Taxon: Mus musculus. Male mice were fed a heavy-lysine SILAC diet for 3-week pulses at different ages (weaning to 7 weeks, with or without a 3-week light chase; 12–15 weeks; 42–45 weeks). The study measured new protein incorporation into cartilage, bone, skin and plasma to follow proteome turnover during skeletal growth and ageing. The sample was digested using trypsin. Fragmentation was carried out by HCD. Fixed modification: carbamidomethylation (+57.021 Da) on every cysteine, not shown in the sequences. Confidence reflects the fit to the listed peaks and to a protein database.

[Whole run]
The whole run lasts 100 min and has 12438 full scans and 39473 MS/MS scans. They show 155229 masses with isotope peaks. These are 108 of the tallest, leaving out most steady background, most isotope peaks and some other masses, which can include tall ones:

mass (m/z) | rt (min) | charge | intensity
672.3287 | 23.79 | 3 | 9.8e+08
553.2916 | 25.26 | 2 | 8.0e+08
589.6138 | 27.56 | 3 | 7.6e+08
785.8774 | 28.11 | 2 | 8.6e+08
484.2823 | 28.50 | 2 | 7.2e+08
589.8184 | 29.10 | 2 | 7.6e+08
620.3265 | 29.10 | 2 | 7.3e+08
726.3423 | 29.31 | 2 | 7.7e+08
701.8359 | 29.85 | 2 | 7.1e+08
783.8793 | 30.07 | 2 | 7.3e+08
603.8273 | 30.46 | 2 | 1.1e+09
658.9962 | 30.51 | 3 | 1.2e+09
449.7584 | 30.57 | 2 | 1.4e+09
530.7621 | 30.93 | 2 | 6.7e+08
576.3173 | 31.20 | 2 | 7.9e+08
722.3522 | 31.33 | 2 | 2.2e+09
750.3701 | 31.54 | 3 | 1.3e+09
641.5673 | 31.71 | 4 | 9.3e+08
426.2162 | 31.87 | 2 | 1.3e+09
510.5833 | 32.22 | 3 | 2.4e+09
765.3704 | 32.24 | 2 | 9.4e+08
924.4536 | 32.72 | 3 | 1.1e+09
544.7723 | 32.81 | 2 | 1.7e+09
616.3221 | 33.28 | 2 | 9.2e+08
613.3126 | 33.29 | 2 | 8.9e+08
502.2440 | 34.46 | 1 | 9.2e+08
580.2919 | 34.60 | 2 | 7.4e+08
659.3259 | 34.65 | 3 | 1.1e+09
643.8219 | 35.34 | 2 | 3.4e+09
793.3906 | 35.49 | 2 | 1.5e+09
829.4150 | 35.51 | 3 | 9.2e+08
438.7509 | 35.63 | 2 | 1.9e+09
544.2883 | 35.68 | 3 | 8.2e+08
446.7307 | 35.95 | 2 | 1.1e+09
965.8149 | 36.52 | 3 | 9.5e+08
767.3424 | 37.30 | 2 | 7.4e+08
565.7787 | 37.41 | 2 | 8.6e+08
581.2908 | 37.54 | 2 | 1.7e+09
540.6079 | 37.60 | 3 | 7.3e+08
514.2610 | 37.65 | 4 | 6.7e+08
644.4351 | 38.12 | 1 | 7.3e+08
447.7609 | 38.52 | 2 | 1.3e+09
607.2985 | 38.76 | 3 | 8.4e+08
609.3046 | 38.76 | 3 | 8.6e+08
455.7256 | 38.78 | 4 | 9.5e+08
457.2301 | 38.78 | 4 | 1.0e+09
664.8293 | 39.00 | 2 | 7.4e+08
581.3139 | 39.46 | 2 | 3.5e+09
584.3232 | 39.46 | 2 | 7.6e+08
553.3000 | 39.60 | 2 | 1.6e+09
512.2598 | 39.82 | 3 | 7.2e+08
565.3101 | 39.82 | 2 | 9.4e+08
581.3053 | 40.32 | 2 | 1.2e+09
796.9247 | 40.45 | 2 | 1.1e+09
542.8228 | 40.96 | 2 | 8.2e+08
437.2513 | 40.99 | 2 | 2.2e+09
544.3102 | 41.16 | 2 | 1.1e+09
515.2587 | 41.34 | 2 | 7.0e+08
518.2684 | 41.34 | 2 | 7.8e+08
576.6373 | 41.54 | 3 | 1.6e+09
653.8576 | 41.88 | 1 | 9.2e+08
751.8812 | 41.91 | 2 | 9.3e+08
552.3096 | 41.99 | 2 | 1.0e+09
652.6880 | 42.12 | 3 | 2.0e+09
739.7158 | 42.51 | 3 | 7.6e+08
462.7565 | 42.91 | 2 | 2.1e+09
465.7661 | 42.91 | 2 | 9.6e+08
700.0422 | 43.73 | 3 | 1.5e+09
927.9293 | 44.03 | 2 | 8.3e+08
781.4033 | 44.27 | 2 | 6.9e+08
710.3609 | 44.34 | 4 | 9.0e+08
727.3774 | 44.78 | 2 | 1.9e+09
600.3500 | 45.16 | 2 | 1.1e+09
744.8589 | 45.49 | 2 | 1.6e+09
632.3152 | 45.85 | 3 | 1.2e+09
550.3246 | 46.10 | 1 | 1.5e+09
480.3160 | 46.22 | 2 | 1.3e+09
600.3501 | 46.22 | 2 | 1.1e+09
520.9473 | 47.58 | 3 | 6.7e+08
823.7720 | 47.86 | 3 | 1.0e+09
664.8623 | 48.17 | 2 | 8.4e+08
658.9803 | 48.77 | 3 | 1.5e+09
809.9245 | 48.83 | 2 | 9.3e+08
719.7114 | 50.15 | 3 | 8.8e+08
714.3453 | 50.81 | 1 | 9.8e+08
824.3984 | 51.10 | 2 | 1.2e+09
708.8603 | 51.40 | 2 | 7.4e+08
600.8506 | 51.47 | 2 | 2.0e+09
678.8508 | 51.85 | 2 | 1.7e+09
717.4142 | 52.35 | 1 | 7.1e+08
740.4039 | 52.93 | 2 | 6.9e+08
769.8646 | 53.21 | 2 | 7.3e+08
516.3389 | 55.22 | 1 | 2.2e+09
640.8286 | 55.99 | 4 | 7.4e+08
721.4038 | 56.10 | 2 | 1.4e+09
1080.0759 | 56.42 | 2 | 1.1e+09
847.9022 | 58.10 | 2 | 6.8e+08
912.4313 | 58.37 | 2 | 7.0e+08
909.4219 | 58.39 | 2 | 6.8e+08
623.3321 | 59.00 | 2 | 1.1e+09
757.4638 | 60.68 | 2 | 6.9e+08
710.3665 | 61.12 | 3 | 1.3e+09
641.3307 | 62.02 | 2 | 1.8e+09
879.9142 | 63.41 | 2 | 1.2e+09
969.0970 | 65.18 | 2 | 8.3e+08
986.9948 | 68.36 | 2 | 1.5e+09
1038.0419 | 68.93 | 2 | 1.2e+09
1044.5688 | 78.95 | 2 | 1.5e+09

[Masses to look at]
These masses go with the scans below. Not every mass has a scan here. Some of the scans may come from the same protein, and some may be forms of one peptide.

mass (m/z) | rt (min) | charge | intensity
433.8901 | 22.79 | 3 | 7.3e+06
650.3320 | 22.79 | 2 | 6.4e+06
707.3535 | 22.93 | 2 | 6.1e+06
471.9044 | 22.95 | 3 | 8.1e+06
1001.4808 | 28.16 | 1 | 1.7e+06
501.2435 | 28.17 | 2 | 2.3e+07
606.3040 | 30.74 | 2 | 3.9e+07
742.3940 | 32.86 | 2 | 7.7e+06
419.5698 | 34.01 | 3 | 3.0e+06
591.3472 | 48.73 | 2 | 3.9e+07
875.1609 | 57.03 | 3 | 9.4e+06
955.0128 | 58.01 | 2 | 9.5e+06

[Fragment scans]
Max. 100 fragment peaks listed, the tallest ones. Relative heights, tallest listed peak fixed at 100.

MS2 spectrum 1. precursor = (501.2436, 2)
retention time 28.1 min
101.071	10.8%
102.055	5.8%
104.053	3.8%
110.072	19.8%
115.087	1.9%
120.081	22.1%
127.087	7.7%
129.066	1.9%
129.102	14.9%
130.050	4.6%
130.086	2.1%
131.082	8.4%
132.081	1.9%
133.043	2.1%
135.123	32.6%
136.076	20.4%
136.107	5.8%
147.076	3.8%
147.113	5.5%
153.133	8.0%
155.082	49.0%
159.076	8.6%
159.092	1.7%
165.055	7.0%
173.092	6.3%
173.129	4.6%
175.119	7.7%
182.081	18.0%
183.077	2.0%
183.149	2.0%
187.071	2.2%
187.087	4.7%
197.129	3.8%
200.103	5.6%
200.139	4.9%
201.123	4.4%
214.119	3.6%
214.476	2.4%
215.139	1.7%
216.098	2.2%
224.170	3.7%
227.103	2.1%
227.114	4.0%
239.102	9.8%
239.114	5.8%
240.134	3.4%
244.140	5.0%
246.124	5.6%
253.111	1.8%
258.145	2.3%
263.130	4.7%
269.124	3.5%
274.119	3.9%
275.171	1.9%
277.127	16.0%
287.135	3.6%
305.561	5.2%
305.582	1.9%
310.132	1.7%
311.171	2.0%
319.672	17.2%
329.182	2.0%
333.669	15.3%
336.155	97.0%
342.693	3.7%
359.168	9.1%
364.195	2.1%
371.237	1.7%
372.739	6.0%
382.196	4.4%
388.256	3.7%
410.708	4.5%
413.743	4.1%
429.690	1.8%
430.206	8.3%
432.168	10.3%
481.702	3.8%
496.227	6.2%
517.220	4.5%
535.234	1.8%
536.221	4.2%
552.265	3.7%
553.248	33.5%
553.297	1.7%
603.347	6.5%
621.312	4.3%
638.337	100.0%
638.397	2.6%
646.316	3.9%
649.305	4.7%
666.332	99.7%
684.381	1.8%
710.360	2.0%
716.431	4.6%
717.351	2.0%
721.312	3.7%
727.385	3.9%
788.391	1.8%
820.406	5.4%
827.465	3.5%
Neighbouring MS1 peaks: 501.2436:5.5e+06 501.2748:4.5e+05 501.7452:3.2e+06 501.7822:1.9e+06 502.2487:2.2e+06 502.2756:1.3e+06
Proposed sequence: SRDHGLPGY [0.99]
Protein: Myeloperoxidase (Mpo, P11247) (or a close relative)
Fragment ions: 638.337 (a6), 666.332 (b6), 336.155 (y3), 155.082 (int PG), 553.248 (b5), 136.076 (immonium Y), 110.072 (immonium H), 182.081 (y1), 277.127 (b5^2), 333.669 (b6^2), 239.102 (y2), 359.168 (b3), 127.087 (int PG-28), 496.227 (b4), 820.406 (b8), 244.140 (b2), 649.305 (b6-17), 410.708 (b8^2), 382.196 (b7^2), 536.221 (b5-17), 227.114 (b2-17), 535.234 (b5-18)

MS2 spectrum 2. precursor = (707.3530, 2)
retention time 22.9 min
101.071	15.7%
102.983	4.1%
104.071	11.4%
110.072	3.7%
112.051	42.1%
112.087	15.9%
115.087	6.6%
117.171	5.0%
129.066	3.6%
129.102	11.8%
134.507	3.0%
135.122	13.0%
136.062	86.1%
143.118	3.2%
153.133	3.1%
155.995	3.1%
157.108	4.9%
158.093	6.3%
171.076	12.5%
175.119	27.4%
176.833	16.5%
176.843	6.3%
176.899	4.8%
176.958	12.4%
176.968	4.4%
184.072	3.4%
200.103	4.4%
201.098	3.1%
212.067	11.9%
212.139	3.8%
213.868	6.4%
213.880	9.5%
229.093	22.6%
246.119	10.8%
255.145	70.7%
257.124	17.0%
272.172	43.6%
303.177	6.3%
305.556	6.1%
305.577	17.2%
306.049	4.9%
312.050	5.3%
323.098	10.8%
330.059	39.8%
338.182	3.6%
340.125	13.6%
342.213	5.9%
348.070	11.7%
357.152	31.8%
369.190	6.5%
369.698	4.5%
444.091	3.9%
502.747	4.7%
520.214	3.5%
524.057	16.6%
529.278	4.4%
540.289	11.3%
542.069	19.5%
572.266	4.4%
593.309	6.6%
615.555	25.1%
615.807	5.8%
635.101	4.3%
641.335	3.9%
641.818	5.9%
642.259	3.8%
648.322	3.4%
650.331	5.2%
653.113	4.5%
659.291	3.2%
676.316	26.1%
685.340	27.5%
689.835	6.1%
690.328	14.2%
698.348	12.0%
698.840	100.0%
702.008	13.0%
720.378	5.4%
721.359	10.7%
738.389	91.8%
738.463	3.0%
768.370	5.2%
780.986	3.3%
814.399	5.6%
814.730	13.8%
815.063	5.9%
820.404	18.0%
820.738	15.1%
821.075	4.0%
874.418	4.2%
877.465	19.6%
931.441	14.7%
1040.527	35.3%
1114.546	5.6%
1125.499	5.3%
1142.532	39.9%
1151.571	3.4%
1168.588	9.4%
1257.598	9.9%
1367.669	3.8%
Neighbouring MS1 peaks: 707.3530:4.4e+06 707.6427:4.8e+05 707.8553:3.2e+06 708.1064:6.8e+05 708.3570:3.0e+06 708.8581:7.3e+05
Proposed sequence: NNQYRPTGPNPR [0.99]
Protein: Myeloperoxidase (Mpo, P11247)
Fragment ions: 698.840 (parent-17^2), 738.389 (y7), 255.145 (y2-17), 272.172 (y2), 1142.532 (b10), 1040.527 (y9-17), 357.152 (b3), 175.119 (y1), 676.316 (b5), 229.093 (b2), 877.465 (y8-17), 112.087 (immonium R-17), 101.071 (immonium Q), 931.441 (b8), 340.125 (b3-17), 698.348 (parent-18^2), 212.067 (b2-17), 540.289 (y5), 721.359 (y7-17), 1168.588 (y10-17), 593.309 (y10^2), 369.190 (y3-17), 158.093 (y1-17), 641.818 (y11-17^2), 720.378 (y7-18), 1125.499 (b10-17), 650.331 (y11^2), 157.108 (y1-18), 369.698 (y7^2), 529.278 (y9^2), 874.418 (b7), 641.335 (y6), 520.214 (b4), 648.322 (a5), 659.291 (b5-17), 201.098 (a2)

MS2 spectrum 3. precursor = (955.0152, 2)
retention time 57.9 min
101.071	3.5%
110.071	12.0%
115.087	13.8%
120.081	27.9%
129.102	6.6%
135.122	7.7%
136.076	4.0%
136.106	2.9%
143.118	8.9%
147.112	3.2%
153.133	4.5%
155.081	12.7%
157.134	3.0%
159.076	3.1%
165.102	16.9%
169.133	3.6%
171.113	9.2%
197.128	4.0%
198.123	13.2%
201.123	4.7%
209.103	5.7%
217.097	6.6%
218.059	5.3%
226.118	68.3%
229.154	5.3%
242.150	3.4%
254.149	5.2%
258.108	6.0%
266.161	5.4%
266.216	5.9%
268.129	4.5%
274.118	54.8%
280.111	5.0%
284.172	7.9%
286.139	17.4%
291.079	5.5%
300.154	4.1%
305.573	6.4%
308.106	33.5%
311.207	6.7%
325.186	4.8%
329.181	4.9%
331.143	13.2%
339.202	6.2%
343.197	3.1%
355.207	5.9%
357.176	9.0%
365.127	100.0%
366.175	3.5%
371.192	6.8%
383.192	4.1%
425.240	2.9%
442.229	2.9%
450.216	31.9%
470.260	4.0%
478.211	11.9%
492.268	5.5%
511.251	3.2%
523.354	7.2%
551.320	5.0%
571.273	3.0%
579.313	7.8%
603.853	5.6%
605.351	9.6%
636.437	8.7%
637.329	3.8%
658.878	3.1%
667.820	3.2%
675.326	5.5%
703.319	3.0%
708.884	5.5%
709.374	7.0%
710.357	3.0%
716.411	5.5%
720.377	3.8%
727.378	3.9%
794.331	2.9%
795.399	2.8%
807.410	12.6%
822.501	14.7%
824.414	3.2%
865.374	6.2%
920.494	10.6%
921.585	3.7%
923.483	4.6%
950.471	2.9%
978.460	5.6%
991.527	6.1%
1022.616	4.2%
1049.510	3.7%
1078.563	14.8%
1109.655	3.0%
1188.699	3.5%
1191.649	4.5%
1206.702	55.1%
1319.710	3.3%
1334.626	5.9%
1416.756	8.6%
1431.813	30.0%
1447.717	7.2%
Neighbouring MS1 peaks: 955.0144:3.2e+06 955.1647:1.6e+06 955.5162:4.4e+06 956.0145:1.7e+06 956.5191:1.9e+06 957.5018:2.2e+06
Proposed sequence: FCGLPQPSTVGELGTVLK[+6.0201] [0.99]
Protein: Myeloperoxidase (Mpo, P11247)
Fragment ions: 365.127 (b3), 1206.702 (y12), 308.106 (b2), 450.216 (a4), 1431.813 (y14), 120.081 (immonium F), 286.139 (int PST), 822.501 (y8), 331.143 (int CGL), 478.211 (b4), 357.176 (int GELG), 636.437 (y6), 135.122 (y1-18), 523.354 (y5), 339.202 (int LPQ), 266.216 (y2), 603.853 (y12^2), 675.326 (a6), 716.411 (y14^2), 280.111 (a2), 153.133 (y1), 268.129 (int PST-18), 1022.616 (y10), 300.154 (int GEL), 101.071 (immonium Q), 1188.699 (y12-18), 511.251 (int PQPST), 658.878 (y13-18^2), 1109.655 (y11), 703.319 (b6), 571.273 (int PSTVGE), 442.229 (int PSTVG), 136.106 (y1-17)

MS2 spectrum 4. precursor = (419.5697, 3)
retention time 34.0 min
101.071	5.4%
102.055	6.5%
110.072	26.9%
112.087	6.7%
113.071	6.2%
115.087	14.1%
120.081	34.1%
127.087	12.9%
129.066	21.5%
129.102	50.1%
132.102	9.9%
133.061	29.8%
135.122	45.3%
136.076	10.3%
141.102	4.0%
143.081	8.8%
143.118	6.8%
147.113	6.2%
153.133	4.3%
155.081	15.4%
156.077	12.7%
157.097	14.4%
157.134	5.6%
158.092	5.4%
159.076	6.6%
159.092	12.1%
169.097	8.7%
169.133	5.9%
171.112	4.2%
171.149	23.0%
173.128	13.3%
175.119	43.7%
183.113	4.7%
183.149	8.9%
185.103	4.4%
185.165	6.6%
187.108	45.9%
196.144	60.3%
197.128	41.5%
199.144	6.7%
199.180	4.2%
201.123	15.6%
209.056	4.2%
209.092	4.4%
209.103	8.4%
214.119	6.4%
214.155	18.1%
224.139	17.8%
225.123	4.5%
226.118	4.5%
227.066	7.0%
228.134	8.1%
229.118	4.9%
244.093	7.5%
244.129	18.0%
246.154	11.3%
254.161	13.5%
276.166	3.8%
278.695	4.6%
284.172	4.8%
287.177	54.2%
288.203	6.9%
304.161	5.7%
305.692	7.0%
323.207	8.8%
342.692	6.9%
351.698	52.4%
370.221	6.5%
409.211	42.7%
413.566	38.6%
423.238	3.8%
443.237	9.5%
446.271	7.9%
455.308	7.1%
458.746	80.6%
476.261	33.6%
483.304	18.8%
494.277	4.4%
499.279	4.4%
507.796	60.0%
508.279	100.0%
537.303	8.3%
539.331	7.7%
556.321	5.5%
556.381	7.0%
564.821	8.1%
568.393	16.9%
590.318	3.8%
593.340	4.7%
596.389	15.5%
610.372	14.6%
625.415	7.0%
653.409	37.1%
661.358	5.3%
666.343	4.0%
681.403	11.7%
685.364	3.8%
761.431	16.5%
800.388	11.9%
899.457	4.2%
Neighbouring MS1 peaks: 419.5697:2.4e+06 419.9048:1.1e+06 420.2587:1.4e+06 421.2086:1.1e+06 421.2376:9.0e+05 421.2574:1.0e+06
Proposed sequence: QIVVDEIRER [0.99]
Protein: Myeloperoxidase (Mpo, P11247)
Fragment ions: 508.279 (y8^2), 458.746 (y7^2), 287.177 (y4^2), 351.698 (y5^2), 175.119 (y1), 409.211 (y6^2), 413.566 (parent-18^3), 214.155 (a2), 224.139 (b2-18), 800.388 (y6-17), 443.237 (y3-17), 323.207 (b3-18), 537.303 (b5-18), 564.821 (y9^2), 342.692 (y5-18^2), 112.087 (immonium R-17), 102.055 (immonium E), 304.161 (y2), 556.321 (y4-17), 158.092 (y1-17), 101.071 (a1), 225.123 (b2-17), 499.279 (y8-18^2), 899.457 (y7-17), 666.343 (b6-18), 685.364 (y5-17)

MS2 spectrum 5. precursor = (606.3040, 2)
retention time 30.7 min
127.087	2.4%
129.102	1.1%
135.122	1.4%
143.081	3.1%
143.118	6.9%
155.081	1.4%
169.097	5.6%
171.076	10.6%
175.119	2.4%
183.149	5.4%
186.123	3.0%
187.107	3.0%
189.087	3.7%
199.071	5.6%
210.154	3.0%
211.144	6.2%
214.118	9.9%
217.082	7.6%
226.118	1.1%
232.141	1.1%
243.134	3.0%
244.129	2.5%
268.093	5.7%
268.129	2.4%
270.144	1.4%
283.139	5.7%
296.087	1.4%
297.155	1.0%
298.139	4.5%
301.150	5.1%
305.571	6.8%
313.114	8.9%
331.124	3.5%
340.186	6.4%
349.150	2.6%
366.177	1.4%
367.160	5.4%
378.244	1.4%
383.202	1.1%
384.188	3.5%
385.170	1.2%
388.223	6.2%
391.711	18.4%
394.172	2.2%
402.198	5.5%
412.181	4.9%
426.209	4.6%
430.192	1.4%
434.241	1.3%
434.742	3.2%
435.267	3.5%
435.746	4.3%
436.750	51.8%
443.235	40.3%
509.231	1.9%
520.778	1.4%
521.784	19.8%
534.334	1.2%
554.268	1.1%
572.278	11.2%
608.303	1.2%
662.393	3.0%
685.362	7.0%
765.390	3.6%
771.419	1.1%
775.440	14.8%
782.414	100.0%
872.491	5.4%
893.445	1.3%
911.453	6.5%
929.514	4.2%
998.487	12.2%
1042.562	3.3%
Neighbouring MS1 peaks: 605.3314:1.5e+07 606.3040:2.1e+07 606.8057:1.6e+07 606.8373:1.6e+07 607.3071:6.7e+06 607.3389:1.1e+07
Proposed sequence: GGVSEPLEPNGR [0.99]
Protein: Myeloperoxidase (Mpo, P11247)
Fragment ions: 782.414 (y7), 443.235 (y4), 391.711 (y7^2), 998.487 (y9), 572.278 (y5), 214.118 (b3), 217.082 (int SE), 685.362 (y6), 911.453 (y8), 340.186 (int EPL), 211.144 (int PL), 283.139 (b4-18), 169.097 (int VS-18), 199.071 (int SE-18), 402.198 (a5), 183.149 (int PL-28), 301.150 (b4), 412.181 (b5-18), 426.209 (y4-17), 189.087 (int SE-28), 765.390 (y7-17), 243.134 (int LE), 187.107 (int VS), 186.123 (a3), 244.129 (int GVS), 175.119 (y1), 509.231 (b6-18), 430.192 (b5), 893.445 (y8-18), 608.303 (int PLEPNG), 232.141 (y2), 226.118 (int GVS-18), 554.268 (y5-18)

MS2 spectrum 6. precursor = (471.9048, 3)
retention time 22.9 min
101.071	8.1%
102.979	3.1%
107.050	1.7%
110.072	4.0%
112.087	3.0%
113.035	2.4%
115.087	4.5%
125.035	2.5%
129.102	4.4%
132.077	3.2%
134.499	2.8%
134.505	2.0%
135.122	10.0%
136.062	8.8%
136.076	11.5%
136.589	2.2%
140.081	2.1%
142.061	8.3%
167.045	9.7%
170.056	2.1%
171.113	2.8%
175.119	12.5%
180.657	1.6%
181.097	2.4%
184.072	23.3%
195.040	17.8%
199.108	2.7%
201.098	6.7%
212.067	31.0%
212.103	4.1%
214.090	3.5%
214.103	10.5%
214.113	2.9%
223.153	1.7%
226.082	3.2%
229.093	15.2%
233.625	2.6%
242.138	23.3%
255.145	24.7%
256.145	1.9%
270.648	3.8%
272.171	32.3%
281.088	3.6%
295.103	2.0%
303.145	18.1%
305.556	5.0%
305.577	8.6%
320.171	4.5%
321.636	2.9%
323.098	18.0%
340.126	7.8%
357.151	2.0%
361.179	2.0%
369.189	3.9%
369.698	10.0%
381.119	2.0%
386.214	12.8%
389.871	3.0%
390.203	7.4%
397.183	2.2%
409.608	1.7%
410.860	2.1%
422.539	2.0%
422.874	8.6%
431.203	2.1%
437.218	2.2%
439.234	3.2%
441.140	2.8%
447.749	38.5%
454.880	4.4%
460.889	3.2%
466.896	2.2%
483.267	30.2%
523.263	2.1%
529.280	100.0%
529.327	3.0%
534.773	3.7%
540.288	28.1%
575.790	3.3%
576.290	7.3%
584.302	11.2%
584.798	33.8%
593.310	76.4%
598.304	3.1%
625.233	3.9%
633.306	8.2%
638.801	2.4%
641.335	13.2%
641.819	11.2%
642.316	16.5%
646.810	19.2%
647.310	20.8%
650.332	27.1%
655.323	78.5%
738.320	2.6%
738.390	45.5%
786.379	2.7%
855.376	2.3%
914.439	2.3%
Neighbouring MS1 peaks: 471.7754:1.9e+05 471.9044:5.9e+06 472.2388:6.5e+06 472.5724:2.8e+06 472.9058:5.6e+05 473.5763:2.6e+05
The same neutral mass as scan 2, at another charge and at about the same time. Shared peaks include that scan's y2, y5, y6, y7, y7^2, y9^2, y10^2 and y11^2.
Proposed sequence: NNQYRPTGPNPR [0.99]
Protein: Myeloperoxidase (Mpo, P11247)
Fragment ions: 529.280 (y9^2), 593.310 (y10^2), 738.390 (y7), 447.749 (y8^2), 584.798 (y10-17^2), 272.171 (y2), 212.067 (b2-17), 483.267 (y4), 540.288 (y5), 650.332 (y11^2), 255.145 (y2-17), 242.138 (y4^2), 642.316 (y11-17^2+i), 229.093 (b2), 641.335 (y6), 386.214 (y3), 175.119 (y1), 136.076 (immonium Y), 641.819 (y11-17^2), 584.302 (y10-18^2), 369.698 (y7^2), 101.071 (immonium Q), 340.126 (b3-17), 201.098 (a2), 320.171 (int YR), 212.103 (int PN), 369.189 (y3-17), 270.648 (y5^2), 439.234 (y8-17^2), 112.087 (immonium R-17), 171.113 (int PT-28), 199.108 (int PT), 233.625 (y4-17^2), 181.097 (int PT-18), 136.589 (y2^2), 523.263 (y5-17), 357.151 (b3)

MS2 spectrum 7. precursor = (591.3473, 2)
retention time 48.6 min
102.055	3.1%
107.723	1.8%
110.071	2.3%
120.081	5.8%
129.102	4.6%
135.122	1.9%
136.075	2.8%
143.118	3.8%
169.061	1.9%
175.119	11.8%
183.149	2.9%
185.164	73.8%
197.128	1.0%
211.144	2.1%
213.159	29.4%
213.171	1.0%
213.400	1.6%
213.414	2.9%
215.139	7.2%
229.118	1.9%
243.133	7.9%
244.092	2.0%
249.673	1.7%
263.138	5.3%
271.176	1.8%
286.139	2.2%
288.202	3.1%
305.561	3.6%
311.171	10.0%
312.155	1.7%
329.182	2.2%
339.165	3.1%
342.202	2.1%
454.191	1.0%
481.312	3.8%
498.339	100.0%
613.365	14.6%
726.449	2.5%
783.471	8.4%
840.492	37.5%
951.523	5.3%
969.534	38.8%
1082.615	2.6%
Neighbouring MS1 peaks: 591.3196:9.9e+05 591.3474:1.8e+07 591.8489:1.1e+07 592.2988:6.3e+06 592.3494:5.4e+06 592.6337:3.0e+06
Proposed sequence: VLEGGIDPILR [0.99]
Protein: Myeloperoxidase (Mpo, P11247)
Fragment ions: 498.339 (y4), 185.164 (a2), 969.534 (y9), 840.492 (y8), 213.159 (b2), 613.365 (y5), 175.119 (y1), 783.471 (y7), 243.133 (int LE), 215.139 (int LE-28), 951.523 (y9-18), 481.312 (y4-17), 288.202 (y2), 102.055 (immonium E), 183.149 (int PI-28), 1082.615 (y10), 726.449 (y6), 286.139 (int GID), 211.144 (int PI), 342.202 (b3), 244.092 (int EGG), 229.118 (int ID), 271.176 (y2-17)

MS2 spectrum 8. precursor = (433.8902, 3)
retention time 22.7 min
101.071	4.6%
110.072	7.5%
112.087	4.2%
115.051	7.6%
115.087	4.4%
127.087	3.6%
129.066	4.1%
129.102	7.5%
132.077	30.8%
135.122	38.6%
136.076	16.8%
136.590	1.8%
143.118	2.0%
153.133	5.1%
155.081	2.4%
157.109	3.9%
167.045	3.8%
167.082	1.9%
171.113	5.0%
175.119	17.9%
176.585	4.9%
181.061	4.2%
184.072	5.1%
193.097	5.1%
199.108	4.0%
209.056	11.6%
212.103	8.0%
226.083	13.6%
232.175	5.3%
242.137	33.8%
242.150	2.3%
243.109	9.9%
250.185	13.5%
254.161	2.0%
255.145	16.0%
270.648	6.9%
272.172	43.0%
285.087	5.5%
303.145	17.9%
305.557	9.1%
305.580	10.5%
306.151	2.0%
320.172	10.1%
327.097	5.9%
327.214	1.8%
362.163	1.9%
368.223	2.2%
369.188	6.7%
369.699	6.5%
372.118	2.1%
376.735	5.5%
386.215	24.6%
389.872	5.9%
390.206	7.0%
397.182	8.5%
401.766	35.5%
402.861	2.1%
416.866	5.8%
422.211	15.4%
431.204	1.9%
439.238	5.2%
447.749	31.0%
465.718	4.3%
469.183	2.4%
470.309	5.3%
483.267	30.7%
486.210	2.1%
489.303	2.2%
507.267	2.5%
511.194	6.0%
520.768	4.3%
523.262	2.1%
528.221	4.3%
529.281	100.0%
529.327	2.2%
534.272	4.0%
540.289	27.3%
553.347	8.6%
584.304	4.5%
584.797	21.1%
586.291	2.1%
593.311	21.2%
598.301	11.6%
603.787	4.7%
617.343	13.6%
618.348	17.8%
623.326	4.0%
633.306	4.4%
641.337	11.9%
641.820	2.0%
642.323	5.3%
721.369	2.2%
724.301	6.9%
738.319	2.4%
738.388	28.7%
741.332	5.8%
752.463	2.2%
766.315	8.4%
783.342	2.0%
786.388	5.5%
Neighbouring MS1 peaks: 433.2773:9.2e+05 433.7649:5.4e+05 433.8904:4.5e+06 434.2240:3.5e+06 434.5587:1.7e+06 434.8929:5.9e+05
Relative to scan 2, the neutral mass is about 114.04 Da lighter. The peaks in common include that scan's y1, y2, y5, y6, y7, y7^2, y9^2 and y10^2. Moved by the same mass: scan 2's b3 to 243.109 (b2 here).
Proposed sequence: NQYRPTGPNPR [0.99]
Protein: Myeloperoxidase (Mpo, P11247)
Fragment ions: 529.281 (y9^2), 272.172 (y2), 242.137 (y4^2), 447.749 (y8^2), 483.267 (y4), 738.388 (y7), 540.289 (y5), 386.215 (y3), 593.311 (y10^2), 584.797 (y10-17^2), 175.119 (y1), 136.076 (immonium Y), 255.145 (y2-17), 226.083 (b2-17), 641.337 (y6), 320.172 (int YR), 243.109 (b2), 212.103 (int PN), 270.648 (y5^2), 369.188 (y3-17), 369.699 (y7^2), 439.238 (y8-17^2), 171.113 (int PT-28), 101.071 (immonium Q), 584.304 (y10-18^2), 520.768 (y9-17^2), 112.087 (immonium R-17), 623.326 (y6-18), 199.108 (int PT), 157.109 (y1-18), 127.087 (int GP-28), 155.081 (int GP), 721.369 (y7-17), 523.262 (y5-17), 254.161 (y2-18), 136.590 (y2^2)

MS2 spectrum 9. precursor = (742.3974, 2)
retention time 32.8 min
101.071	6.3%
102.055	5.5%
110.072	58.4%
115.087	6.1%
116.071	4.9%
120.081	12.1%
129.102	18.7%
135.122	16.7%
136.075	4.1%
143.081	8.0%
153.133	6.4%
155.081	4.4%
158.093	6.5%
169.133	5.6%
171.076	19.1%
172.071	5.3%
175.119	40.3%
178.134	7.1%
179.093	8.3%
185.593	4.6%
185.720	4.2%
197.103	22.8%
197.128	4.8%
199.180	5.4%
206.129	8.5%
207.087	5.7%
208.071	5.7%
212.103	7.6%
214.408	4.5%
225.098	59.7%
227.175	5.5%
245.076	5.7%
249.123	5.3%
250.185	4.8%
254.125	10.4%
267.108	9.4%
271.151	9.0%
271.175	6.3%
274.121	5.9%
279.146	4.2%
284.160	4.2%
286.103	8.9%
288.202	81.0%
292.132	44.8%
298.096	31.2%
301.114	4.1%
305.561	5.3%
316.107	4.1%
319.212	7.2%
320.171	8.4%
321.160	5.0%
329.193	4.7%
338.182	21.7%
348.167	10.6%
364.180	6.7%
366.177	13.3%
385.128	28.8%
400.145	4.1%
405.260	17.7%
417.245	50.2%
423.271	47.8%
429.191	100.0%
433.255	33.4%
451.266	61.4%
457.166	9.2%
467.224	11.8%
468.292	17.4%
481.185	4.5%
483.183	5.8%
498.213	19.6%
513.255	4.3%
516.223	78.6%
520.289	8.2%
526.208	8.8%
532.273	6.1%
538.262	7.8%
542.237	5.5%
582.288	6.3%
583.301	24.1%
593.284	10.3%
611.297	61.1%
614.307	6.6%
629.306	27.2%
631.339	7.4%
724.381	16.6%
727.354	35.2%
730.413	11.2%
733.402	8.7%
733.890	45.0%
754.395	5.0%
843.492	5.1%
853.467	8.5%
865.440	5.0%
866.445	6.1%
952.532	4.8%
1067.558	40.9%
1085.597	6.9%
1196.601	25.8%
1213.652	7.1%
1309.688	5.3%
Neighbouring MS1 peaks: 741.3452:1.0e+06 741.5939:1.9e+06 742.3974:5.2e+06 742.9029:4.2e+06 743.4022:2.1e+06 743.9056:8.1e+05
Proposed sequence: NRQNQIVVDEIR [0.90]
Protein: Myeloperoxidase (Mpo, P11247)
Fragment ions: 288.202 (y2), 417.245 (y3), 733.890 (parent-17^2), 1067.558 (b9), 175.119 (y1), 1196.601 (b10), 730.413 (y6), 254.125 (b2-17), 271.151 (b2), 733.402 (parent-18^2), 853.467 (b7), 631.339 (y5), 1213.652 (y10), 1085.597 (y9), 158.093 (y1-17), 101.071 (immonium Q), 271.175 (y2-17), 532.273 (y4), 102.055 (immonium E), 1309.688 (b11), 843.492 (y7), 754.395 (b6), 952.532 (b8), 513.255 (b4)

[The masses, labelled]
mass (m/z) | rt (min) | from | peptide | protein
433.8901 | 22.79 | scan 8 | NQYRPTGPNPR | Mpo
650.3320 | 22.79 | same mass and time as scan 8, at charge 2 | NQYRPTGPNPR | Mpo
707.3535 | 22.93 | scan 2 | NNQYRPTGPNPR | Mpo
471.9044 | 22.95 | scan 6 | NNQYRPTGPNPR | Mpo
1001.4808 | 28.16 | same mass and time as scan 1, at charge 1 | SRDHGLPGY | Mpo (or a close relative)
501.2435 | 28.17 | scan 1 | SRDHGLPGY | Mpo (or a close relative)
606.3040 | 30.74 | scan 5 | GGVSEPLEPNGR | Mpo
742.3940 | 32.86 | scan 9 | NRQNQIVVDEIR | Mpo
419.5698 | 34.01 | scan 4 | QIVVDEIRER | Mpo
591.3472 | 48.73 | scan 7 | VLEGGIDPILR | Mpo
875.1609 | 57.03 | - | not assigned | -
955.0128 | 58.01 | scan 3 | FCGLPQPSTVGELGTVLK[+6.0201] | Mpo

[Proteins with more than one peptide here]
- Scans 1, 2, 3, 4, 5, 6, 7, 8 and 9: 8 peptides of Myeloperoxidase (Mpo, P11247). These scans cover residues 487-498, 512-522, 532-545, 565-573, 579-596 and 619-630 of its 718 residues. 1 of the peptides could also come from a close relative.